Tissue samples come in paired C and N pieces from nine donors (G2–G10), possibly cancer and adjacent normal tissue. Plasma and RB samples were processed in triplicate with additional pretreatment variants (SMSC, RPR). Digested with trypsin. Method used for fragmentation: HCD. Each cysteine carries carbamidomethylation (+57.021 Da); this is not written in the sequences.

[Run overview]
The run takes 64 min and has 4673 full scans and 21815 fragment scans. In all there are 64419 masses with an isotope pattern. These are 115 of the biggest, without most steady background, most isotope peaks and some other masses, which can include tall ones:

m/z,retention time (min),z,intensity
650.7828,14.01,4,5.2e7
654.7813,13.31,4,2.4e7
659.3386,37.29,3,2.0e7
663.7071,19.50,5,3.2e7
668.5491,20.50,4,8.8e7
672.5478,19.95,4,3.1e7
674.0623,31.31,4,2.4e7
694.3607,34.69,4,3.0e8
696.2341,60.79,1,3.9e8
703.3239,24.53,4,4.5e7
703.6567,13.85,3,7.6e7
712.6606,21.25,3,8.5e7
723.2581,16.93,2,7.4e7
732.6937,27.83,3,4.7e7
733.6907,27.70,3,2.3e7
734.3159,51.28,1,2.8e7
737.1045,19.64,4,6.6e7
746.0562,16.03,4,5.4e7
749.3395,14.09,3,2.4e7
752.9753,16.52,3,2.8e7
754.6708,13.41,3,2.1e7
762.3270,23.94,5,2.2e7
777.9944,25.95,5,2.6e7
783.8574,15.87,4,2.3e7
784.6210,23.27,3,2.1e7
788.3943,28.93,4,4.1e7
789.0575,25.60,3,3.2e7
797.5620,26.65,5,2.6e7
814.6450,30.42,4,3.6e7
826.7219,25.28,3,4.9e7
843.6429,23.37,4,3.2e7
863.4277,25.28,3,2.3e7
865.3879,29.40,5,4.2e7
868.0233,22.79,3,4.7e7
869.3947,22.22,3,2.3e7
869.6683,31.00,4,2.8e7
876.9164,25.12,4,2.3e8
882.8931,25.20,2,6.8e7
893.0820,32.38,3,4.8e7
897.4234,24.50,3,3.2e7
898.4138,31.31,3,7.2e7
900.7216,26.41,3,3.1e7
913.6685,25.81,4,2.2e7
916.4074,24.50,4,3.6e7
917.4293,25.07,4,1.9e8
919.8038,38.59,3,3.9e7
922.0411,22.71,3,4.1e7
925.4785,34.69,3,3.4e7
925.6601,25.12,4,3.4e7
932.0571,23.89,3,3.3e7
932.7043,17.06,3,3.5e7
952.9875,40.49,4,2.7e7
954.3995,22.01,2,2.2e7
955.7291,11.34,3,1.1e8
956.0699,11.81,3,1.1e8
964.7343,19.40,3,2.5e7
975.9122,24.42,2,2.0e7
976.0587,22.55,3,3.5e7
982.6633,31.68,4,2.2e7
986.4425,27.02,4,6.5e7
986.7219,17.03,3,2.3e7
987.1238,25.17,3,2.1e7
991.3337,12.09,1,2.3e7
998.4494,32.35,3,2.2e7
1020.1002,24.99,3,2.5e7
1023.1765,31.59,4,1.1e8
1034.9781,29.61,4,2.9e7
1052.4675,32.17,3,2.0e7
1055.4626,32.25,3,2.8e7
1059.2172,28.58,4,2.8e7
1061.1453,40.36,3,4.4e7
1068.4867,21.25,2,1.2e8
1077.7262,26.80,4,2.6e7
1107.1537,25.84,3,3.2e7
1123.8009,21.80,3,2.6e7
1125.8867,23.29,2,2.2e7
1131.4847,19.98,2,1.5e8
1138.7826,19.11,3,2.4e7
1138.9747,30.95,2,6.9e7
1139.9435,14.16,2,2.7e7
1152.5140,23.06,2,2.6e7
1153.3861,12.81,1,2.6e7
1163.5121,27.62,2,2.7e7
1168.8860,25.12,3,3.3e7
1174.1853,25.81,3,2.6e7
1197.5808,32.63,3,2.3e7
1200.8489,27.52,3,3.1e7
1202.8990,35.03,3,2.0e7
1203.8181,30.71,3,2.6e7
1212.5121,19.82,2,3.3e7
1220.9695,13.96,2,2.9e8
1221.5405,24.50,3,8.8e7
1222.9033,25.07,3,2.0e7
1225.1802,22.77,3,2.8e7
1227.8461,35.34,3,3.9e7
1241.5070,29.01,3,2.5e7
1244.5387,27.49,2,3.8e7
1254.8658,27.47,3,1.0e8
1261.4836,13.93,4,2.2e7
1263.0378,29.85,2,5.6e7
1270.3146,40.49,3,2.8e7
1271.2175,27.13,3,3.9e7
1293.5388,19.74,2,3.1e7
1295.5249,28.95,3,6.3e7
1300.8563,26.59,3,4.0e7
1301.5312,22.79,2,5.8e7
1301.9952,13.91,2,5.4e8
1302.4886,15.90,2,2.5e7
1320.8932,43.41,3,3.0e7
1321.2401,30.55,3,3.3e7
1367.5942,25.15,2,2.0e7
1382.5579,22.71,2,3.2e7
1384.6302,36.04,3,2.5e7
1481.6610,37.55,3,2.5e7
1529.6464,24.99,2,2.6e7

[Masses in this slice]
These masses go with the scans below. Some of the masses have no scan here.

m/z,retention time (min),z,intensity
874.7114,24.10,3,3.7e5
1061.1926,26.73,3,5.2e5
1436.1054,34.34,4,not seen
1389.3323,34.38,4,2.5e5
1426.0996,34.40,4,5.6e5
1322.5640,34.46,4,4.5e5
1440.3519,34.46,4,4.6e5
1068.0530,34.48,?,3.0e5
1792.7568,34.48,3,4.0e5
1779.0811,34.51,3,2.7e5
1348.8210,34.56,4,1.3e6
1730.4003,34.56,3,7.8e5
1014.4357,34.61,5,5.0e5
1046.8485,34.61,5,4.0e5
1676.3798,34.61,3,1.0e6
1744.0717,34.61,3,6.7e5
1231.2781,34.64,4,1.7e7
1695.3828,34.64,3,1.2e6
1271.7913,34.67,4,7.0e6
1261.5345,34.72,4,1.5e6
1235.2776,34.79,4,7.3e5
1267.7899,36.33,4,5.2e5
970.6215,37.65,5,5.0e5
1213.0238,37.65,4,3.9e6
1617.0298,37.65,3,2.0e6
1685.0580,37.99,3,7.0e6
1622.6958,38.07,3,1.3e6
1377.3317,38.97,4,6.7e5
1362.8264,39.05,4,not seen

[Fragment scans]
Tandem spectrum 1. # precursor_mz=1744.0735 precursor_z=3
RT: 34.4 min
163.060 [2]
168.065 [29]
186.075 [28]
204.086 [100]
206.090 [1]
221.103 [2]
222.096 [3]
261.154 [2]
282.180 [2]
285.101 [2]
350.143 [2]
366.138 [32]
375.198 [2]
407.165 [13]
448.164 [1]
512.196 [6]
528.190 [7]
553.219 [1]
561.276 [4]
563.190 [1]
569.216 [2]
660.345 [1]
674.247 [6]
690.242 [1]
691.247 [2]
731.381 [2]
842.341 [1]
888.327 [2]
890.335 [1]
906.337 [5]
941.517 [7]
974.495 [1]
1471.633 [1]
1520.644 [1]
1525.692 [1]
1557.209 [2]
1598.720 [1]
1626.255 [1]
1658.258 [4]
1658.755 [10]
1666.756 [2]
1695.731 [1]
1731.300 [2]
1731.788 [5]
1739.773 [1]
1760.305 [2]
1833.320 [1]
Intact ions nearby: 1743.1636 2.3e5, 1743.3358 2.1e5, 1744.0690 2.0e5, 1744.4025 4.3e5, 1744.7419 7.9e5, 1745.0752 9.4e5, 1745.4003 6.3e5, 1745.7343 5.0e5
Explained peaks: -
ID: none found

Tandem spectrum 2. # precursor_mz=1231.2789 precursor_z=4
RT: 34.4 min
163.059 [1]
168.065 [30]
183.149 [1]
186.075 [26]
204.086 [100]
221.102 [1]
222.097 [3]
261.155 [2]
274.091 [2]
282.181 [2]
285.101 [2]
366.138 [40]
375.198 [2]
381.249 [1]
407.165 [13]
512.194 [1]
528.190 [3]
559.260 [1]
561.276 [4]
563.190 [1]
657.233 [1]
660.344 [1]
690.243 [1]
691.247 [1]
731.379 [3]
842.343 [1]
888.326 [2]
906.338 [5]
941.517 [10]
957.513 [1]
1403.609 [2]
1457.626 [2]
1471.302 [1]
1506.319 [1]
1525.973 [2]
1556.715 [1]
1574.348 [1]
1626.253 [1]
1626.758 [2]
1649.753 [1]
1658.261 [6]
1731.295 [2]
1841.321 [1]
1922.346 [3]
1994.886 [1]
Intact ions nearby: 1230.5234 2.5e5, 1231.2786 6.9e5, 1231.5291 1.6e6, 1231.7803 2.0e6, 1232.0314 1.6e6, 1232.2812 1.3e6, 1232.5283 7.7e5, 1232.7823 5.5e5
Explained peaks: -
ID: none found

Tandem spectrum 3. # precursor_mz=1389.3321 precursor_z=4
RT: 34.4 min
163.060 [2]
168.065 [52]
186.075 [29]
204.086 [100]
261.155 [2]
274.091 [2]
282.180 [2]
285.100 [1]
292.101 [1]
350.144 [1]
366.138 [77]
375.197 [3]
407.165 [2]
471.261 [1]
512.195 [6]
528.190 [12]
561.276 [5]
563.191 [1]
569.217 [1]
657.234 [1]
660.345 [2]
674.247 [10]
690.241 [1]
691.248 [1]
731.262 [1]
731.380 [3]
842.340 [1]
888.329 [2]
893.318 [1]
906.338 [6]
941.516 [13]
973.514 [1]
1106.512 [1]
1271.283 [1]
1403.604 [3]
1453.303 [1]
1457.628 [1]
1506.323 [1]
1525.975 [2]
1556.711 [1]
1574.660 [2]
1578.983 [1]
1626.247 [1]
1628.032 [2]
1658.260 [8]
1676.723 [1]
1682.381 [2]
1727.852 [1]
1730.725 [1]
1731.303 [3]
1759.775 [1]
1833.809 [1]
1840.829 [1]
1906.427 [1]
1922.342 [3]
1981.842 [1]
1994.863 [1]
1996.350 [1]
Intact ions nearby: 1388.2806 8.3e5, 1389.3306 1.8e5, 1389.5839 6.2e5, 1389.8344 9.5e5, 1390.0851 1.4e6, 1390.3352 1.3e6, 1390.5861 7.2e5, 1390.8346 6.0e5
Explained peaks: -
ID: none found

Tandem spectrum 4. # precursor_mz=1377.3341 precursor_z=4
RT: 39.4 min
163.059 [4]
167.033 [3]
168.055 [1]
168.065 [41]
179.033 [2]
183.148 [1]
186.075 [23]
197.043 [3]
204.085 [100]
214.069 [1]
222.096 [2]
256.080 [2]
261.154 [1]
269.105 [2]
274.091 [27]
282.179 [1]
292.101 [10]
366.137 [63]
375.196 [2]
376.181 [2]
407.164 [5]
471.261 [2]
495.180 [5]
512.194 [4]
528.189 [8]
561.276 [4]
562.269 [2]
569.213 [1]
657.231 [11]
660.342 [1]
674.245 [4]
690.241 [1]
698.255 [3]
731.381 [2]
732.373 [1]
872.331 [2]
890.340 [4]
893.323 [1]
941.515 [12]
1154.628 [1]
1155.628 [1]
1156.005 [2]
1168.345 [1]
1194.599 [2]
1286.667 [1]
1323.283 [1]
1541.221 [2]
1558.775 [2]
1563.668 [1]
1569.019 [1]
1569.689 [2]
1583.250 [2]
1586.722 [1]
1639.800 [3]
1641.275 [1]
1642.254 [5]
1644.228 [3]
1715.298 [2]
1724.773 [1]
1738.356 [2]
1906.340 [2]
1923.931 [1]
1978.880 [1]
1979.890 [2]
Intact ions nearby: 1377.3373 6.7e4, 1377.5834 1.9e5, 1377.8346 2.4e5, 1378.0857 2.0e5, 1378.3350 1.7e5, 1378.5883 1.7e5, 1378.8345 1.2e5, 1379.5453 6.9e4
Explained peaks: 261.154 -> y3 +GGK, 375.196 -> y4 +N, 561.276 -> y5 +W, 660.342 -> y6 +V, 731.381 -> y7 +A, 941.515 -> y9 +PI, 471.261 -> y9^2, 1154.628 -> y11 +NV, 269.105 -> b2 +MH, 890.340 -> b7, 872.331 -> b7-18, 168.065 -> HexNAc-2H2O oxonium, 186.075 -> HexNAc-H2O oxonium, 204.085 -> HexNAc oxonium, 274.091 -> NeuAc-H2O oxonium, 292.101 -> NeuAc oxonium, 366.137 -> HexHexNAc oxonium, 512.194 -> HexHexNAcFuc oxonium, 528.189 -> Hex2HexNAc oxonium, 657.231 -> HexHexNAcNeuAc oxonium, 1642.254 -> Y1^2, 1715.298 -> Y1+Fuc^2, 282.179 -> internal PIA, 1155.628 -> y11 13C
ID: MHYDQSQPPYYN[Glycan:HexNAc5Hex6Fuc1NeuAc1]VTAMNVPIAVWNGGK selected as M+1
Chance of being right: 0.90
Not ruled out: none in contention

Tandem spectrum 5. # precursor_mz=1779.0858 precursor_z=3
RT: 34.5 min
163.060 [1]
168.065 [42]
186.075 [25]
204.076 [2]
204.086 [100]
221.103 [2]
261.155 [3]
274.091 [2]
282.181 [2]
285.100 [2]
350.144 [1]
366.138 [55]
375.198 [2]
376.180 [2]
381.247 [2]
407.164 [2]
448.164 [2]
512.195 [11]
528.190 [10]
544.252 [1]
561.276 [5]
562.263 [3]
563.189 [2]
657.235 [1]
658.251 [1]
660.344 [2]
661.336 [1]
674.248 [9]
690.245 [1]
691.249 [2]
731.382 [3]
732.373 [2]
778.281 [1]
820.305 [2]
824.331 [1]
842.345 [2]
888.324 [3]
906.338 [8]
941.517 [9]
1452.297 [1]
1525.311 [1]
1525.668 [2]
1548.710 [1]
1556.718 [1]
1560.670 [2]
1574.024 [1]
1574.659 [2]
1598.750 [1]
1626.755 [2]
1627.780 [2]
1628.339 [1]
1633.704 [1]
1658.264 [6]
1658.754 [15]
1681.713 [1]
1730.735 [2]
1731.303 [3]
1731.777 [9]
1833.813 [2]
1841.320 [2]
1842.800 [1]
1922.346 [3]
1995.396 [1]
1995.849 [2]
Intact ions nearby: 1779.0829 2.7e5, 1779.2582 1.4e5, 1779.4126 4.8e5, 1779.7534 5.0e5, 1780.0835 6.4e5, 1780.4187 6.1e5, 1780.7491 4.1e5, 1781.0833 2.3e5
Explained peaks: -
ID: not identified

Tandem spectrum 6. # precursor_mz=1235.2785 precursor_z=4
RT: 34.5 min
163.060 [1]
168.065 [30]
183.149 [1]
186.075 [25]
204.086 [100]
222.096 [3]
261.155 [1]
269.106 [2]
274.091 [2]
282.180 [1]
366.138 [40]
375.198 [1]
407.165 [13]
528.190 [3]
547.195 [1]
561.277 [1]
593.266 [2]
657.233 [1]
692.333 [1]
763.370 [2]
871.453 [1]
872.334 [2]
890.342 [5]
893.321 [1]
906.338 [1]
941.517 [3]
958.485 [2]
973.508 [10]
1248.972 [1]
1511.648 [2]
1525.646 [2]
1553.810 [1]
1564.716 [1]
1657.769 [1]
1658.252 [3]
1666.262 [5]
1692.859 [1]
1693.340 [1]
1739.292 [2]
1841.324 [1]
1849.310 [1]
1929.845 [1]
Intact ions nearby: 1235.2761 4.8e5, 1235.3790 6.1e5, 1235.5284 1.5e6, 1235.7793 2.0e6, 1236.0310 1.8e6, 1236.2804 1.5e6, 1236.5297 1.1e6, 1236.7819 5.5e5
Explained peaks: -
ID: not identified

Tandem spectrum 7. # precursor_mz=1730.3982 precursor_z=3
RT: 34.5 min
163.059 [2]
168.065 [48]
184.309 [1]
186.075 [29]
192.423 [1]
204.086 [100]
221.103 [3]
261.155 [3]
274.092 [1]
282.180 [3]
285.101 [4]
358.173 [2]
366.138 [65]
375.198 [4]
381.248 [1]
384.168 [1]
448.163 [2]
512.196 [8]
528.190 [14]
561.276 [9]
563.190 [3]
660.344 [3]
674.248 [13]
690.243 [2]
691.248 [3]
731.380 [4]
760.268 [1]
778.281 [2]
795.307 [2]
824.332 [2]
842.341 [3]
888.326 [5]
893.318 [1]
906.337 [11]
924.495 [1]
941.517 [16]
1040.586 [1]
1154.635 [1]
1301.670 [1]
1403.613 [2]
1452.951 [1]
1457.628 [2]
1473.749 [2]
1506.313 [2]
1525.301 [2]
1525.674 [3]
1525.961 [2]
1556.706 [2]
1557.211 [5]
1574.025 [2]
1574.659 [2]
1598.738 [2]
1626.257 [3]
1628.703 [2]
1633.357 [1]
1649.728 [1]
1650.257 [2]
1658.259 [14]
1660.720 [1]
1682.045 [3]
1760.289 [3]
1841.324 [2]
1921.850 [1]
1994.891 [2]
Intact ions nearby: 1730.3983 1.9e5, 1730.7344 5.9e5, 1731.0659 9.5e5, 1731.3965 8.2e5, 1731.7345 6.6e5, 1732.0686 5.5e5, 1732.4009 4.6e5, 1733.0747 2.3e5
Explained peaks: -
ID: unassigned

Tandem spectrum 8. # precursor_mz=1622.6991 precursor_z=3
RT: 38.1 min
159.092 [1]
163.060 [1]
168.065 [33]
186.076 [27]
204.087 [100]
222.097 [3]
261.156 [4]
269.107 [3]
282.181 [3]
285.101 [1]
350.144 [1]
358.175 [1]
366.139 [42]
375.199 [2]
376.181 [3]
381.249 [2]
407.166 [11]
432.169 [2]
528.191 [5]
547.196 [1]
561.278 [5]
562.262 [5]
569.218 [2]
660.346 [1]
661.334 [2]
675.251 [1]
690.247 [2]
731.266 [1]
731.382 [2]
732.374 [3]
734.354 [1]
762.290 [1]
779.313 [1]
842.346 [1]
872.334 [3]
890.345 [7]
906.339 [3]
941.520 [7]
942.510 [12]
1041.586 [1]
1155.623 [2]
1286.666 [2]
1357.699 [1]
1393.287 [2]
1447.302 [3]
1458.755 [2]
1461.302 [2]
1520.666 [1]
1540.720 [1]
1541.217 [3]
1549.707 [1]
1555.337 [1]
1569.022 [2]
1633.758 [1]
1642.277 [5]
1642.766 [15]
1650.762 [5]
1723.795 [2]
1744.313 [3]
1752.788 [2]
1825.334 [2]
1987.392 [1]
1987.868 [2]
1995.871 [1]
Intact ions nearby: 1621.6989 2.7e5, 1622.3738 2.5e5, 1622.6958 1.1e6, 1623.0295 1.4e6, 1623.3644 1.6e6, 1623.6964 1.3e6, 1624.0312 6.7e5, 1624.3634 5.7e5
Explained peaks: -
ID: no reliable match

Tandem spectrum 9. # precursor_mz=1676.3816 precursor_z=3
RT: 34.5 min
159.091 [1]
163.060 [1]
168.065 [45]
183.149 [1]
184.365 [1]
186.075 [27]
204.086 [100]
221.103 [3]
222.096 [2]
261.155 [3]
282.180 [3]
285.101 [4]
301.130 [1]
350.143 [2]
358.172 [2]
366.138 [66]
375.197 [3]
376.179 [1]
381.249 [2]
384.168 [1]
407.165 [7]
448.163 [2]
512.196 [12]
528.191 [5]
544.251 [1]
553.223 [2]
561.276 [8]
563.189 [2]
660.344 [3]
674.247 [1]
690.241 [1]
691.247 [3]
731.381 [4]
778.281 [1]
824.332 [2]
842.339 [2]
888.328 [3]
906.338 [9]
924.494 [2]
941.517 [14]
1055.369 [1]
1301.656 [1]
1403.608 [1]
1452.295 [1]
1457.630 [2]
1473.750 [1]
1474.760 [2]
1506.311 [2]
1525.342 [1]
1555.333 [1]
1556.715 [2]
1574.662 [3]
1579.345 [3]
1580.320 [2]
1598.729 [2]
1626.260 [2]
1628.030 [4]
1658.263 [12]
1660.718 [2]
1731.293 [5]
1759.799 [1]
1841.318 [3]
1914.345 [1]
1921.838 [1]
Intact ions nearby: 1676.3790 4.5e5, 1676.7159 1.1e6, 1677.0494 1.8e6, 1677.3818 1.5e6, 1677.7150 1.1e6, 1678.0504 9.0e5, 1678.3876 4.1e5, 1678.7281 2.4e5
Explained peaks: -
ID: unassigned

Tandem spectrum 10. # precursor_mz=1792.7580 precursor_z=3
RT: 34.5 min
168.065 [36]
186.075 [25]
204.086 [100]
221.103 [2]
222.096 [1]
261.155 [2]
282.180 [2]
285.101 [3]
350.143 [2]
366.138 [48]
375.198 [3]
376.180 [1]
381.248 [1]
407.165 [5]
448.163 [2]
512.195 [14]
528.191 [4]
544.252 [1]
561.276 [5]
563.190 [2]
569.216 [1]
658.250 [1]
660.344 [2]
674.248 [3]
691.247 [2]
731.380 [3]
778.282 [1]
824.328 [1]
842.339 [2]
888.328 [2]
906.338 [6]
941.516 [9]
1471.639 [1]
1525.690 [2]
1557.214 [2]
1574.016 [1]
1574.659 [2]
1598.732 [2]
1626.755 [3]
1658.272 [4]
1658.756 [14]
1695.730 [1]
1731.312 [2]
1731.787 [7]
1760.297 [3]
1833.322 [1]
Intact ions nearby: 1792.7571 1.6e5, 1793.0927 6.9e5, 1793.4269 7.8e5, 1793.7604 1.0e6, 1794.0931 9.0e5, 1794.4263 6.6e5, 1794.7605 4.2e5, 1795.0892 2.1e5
Explained peaks: -
ID: none found

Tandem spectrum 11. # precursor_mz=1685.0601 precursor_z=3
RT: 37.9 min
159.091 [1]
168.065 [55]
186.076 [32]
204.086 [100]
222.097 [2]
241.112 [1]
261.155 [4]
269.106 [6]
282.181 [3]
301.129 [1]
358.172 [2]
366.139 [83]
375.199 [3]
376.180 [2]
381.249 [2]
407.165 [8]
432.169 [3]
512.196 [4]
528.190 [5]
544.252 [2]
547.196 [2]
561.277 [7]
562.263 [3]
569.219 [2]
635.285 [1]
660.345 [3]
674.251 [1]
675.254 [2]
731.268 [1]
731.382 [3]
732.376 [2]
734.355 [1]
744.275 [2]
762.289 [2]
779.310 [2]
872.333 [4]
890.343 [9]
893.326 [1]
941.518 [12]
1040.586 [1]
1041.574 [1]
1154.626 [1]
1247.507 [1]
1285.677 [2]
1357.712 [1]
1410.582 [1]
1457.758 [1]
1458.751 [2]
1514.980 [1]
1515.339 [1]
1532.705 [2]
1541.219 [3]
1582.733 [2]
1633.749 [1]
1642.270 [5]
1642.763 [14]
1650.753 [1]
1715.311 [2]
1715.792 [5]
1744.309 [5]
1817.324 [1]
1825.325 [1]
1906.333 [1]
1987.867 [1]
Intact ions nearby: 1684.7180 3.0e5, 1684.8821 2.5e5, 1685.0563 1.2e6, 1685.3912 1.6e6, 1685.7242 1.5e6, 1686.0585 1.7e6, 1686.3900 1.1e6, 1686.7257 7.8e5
Explained peaks: -
ID: unassigned

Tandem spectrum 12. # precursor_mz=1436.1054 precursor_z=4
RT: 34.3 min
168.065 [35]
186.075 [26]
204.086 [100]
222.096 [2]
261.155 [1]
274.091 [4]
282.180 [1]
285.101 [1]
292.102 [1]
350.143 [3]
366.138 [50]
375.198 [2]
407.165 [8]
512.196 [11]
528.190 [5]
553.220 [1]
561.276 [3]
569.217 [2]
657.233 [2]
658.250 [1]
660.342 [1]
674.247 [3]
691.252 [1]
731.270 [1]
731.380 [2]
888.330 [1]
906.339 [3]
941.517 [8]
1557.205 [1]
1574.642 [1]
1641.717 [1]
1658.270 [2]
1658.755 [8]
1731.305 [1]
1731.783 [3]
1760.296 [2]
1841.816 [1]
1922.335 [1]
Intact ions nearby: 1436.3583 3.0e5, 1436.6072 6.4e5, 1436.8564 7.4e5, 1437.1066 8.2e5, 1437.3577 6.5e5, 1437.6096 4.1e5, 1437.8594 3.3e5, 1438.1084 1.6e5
Explained peaks: -
ID: not identified

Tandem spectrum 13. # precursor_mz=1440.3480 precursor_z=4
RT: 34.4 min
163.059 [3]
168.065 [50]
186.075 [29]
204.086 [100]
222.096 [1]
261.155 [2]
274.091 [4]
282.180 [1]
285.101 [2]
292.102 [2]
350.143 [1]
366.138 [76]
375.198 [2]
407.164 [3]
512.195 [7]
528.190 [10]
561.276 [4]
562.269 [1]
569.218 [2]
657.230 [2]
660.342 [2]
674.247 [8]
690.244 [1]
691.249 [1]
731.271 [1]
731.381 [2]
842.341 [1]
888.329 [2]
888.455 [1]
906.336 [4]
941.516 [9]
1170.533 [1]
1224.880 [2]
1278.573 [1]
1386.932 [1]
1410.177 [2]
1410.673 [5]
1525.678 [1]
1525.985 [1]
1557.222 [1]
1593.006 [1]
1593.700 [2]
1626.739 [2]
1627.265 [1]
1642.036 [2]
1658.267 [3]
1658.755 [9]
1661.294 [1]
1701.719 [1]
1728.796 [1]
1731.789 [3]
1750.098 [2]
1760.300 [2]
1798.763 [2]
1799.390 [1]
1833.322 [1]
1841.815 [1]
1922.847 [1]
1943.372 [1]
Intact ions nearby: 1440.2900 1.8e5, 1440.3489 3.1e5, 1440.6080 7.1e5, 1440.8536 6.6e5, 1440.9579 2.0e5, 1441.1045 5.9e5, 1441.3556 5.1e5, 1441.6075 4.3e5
Explained peaks: -
ID: unassigned

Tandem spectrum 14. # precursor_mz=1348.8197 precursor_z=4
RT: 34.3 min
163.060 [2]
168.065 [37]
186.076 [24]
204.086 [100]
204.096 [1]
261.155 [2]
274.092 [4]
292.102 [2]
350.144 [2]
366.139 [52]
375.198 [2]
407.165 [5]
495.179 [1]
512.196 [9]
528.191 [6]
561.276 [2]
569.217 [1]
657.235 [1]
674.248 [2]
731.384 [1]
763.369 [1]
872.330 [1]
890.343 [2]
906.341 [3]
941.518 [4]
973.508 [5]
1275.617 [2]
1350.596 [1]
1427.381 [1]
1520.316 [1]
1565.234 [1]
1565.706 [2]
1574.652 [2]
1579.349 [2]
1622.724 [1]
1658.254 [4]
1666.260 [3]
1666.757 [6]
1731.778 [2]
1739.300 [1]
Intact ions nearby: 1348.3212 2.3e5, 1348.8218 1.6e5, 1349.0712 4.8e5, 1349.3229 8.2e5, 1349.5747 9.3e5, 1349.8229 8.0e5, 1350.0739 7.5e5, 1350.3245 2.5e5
Explained peaks: -
ID: no reliable match

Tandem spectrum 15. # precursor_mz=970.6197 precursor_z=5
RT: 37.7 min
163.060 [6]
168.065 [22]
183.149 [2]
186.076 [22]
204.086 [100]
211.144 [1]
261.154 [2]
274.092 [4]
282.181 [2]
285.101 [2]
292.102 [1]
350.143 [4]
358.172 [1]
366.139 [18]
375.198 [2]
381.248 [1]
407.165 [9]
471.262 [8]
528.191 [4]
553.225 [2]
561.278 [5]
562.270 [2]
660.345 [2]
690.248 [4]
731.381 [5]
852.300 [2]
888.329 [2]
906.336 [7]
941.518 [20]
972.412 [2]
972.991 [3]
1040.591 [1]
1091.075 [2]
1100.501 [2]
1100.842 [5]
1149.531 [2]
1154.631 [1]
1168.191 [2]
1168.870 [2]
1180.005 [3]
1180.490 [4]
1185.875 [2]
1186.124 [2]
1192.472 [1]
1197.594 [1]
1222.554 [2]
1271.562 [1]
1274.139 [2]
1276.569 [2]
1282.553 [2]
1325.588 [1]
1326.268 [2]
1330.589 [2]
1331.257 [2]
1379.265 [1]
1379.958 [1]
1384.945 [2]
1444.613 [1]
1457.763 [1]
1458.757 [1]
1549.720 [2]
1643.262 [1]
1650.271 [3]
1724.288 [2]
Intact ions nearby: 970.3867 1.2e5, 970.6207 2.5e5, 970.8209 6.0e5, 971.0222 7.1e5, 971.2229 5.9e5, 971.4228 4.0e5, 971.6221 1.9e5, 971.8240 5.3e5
Explained peaks: 261.154 -> y3 +GGK, 375.198 -> y4 +N, 561.278 -> y5 +W, 660.345 -> y6 +V, 731.381 -> y7 +A, 941.518 -> y9 +PI, 471.262 -> y9^2, 1040.591 -> y10 +V, 1154.631 -> y11 +N, 1457.763 -> y14 +TAM, 285.101 -> b2 +M[Oxidation]H, 906.336 -> b7, 358.172 -> y4-17, 888.329 -> b7-18, 168.065 -> HexNAc-2H2O oxonium, 186.076 -> HexNAc-H2O oxonium, 204.086 -> HexNAc oxonium, 274.092 -> NeuAc-H2O oxonium, 292.102 -> NeuAc oxonium, 366.139 -> HexHexNAc oxonium, 528.191 -> Hex2HexNAc oxonium, 1100.501 -> Y1^3, 1168.191 -> Y2^3, 1650.271 -> Y1^2, 183.149 -> internal PI-28, 211.144 -> internal PI, 282.181 -> internal PIA, 381.248 -> internal VPIA, 1100.842 -> Y1^3 13C, 1458.757 -> y14 13C
ID: M[Oxidation]HYDQSQPPYYN[Glycan:HexNAc4Hex4NeuAc1]VTAMNVPIAVWNGGK selected as M+1
Chance of being right: 0.90
Not ruled out: none in contention

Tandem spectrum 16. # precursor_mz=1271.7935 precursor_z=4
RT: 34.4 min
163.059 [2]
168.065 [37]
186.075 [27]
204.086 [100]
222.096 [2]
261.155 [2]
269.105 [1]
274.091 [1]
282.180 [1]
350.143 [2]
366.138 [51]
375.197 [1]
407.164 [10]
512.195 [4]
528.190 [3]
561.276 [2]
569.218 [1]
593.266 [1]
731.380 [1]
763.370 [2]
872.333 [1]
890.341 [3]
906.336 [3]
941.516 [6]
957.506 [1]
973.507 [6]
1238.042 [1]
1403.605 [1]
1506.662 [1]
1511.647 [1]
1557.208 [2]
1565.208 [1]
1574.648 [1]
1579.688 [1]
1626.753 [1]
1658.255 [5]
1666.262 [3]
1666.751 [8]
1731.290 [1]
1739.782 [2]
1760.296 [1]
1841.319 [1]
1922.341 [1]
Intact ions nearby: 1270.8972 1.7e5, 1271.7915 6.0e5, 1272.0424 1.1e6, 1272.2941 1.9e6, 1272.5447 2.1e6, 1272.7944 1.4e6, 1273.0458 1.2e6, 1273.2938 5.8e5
Explained peaks: -
ID: no reliable match

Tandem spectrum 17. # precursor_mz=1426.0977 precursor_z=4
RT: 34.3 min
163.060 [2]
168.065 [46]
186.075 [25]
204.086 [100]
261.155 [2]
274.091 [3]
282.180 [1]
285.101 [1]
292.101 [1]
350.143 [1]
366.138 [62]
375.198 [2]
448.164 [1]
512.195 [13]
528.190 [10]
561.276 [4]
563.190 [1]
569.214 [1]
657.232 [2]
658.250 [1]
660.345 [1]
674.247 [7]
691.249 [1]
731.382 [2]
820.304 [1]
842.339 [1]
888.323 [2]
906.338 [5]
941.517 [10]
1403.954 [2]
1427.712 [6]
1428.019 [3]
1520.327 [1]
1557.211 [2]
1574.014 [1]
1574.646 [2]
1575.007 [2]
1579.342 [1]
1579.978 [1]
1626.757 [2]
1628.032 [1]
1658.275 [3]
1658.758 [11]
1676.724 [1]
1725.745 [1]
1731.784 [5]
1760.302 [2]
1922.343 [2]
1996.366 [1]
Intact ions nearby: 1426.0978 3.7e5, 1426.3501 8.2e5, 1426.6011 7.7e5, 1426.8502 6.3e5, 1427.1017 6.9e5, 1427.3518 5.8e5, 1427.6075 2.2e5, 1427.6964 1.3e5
Explained peaks: -
ID: no peptide assigned

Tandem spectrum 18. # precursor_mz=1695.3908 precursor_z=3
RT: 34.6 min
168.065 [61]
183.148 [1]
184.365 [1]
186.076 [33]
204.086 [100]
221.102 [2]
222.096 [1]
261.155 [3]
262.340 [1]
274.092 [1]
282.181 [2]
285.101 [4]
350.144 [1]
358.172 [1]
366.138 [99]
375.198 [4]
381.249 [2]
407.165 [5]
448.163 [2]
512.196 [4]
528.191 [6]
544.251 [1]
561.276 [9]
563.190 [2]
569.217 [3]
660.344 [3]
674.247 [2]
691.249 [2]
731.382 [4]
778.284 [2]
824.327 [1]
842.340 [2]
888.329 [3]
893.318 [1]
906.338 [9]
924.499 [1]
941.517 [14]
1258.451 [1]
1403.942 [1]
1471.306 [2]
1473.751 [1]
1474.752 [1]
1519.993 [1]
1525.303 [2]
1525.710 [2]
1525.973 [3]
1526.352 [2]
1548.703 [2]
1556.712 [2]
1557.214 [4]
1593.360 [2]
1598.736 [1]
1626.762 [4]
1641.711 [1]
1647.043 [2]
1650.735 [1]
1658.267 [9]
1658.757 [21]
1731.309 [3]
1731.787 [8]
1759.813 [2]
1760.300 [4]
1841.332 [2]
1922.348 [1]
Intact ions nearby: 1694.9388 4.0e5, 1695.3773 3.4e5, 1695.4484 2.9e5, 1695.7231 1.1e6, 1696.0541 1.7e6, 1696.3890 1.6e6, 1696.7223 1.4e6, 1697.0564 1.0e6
Explained peaks: -
ID: unassigned

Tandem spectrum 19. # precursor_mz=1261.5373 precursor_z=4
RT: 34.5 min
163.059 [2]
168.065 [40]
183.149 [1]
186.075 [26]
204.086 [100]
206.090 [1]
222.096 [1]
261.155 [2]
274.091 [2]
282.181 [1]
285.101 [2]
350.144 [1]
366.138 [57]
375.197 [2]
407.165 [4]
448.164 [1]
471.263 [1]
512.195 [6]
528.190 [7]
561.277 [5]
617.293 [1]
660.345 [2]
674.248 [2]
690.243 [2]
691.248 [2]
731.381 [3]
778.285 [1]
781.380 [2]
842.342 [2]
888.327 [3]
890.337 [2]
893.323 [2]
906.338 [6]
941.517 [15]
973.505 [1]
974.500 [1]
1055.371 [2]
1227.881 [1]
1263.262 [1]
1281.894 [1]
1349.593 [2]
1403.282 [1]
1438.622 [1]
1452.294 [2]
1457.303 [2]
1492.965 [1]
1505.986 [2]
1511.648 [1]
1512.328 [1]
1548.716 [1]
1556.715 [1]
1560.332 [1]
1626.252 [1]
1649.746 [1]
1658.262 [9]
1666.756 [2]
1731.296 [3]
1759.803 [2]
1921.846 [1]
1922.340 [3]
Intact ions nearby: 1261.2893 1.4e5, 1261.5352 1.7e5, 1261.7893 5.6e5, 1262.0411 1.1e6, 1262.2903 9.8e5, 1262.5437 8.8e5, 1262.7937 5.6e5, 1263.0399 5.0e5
Explained peaks: -
ID: no peptide assigned

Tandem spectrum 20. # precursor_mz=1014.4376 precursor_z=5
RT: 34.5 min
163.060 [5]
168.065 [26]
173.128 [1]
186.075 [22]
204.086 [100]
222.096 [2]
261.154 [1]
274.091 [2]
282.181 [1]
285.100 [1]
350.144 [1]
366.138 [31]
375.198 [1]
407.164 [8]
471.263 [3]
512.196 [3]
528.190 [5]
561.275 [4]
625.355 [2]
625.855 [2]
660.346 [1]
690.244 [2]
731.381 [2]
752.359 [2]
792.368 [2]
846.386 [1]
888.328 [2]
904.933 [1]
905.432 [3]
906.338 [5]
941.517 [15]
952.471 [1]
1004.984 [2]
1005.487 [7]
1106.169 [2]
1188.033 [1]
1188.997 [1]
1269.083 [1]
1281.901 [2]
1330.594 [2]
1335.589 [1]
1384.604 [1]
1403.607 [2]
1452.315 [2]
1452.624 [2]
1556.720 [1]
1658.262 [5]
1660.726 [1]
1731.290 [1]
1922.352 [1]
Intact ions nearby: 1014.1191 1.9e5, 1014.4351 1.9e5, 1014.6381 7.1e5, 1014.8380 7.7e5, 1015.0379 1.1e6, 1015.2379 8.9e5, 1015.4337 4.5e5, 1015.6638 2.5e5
Explained peaks: -
ID: no peptide assigned

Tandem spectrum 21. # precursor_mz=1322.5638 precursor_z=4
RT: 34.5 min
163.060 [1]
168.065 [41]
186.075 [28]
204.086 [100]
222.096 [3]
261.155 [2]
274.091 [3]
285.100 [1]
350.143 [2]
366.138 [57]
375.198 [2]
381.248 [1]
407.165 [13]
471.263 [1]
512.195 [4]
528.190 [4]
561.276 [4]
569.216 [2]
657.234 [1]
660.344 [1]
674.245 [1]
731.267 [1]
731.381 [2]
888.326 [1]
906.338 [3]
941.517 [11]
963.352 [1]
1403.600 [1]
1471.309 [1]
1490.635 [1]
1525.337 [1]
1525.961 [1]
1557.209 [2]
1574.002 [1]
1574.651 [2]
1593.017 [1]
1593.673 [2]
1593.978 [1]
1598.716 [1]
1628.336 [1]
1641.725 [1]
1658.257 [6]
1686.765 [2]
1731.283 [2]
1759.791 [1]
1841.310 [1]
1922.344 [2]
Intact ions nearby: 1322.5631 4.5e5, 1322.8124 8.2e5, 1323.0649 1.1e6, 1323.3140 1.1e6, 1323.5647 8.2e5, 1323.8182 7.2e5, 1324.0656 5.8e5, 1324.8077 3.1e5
Explained peaks: -
ID: not identified

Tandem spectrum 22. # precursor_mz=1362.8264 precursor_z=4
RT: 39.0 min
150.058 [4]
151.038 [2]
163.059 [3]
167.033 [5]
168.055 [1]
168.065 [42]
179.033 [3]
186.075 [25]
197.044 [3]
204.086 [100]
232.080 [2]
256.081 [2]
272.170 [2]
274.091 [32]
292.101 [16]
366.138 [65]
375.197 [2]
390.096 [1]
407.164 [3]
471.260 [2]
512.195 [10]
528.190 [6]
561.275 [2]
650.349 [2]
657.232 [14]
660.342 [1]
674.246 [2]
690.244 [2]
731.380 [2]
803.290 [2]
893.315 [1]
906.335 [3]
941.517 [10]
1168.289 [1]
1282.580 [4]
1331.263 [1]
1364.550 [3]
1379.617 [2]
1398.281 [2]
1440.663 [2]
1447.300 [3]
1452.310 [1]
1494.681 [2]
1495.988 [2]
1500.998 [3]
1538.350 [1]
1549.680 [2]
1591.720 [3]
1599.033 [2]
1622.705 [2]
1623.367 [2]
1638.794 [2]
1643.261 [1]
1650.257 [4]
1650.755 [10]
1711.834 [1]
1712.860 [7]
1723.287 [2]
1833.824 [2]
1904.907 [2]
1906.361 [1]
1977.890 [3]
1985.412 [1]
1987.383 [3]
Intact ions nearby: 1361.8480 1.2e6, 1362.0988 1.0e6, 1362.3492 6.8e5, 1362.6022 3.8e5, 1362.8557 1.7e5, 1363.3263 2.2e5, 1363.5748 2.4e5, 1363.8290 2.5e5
Explained peaks: 375.197 -> y4, 561.275 -> y5 +W, 660.342 -> y6 +V, 731.380 -> y7 +A, 941.517 -> y9 +PI, 471.260 -> y9^2, 906.335 -> b7, 168.065 -> HexNAc-2H2O oxonium, 186.075 -> HexNAc-H2O oxonium, 204.086 -> HexNAc oxonium, 274.091 -> NeuAc-H2O oxonium, 292.101 -> NeuAc oxonium, 366.138 -> HexHexNAc oxonium, 512.195 -> HexHexNAcFuc oxonium, 528.190 -> Hex2HexNAc oxonium, 657.232 -> HexHexNAcNeuAc oxonium, 1650.257 -> Y1^2, 1723.287 -> Y1+Fuc^2, 1650.755 -> Y1^2 13C
ID: M[Oxidation]HYDQSQPPYYN[Glycan:HexNAc4Hex5Fuc1NeuAc2]VTAMNVPIAVWNGGK selected as M+1
Chance of being right: 0.90
Not ruled out: none in contention

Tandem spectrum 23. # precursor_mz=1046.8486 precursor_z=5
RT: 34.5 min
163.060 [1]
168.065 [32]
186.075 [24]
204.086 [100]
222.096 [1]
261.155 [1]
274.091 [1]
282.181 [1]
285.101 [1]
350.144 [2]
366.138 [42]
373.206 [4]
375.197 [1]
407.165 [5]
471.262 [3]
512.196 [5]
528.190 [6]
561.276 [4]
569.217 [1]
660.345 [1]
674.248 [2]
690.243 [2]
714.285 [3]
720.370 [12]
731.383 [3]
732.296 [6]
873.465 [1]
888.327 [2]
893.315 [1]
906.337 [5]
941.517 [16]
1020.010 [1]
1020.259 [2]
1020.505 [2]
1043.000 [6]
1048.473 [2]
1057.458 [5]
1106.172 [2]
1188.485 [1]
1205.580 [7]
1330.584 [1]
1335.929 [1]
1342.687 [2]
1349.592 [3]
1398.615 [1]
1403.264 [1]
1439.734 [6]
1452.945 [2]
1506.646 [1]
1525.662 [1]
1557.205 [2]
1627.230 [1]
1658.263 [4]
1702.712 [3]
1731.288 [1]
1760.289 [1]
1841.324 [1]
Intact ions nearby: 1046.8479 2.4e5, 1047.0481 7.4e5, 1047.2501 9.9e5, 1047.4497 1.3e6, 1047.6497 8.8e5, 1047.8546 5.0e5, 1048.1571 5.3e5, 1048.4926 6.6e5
Explained peaks: -
ID: no confident match

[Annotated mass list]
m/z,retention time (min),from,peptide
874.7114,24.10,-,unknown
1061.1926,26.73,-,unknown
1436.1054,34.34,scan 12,unknown
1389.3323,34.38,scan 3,unknown
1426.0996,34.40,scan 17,unknown
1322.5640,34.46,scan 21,unknown
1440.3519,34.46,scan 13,unknown
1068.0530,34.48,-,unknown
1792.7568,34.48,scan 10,unknown
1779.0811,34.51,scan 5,unknown
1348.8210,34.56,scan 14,unknown
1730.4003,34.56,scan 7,unknown
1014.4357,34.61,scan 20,unknown
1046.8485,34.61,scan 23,unknown
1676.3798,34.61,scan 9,unknown
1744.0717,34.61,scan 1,unknown
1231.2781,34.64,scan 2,unknown
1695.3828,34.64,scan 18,unknown
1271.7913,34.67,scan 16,unknown
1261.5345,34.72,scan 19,unknown
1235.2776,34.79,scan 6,unknown
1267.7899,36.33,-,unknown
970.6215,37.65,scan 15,M[Oxidation]HYDQSQPPYYN[Glycan:HexNAc4Hex4NeuAc1]VTAMNVPIAVWNGGK selected as M+1
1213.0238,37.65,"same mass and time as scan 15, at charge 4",M[Oxidation]HYDQSQPPYYN[Glycan:HexNAc4Hex4NeuAc1]VTAMNVPIAVWNGGK selected as M+1
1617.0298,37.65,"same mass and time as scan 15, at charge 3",M[Oxidation]HYDQSQPPYYN[Glycan:HexNAc4Hex4NeuAc1]VTAMNVPIAVWNGGK selected as M+1
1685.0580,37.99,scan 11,unknown
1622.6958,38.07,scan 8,unknown
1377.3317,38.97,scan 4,MHYDQSQPPYYN[Glycan:HexNAc5Hex6Fuc1NeuAc1]VTAMNVPIAVWNGGK selected as M+1
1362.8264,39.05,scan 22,M[Oxidation]HYDQSQPPYYN[Glycan:HexNAc4Hex5Fuc1NeuAc2]VTAMNVPIAVWNGGK selected as M+1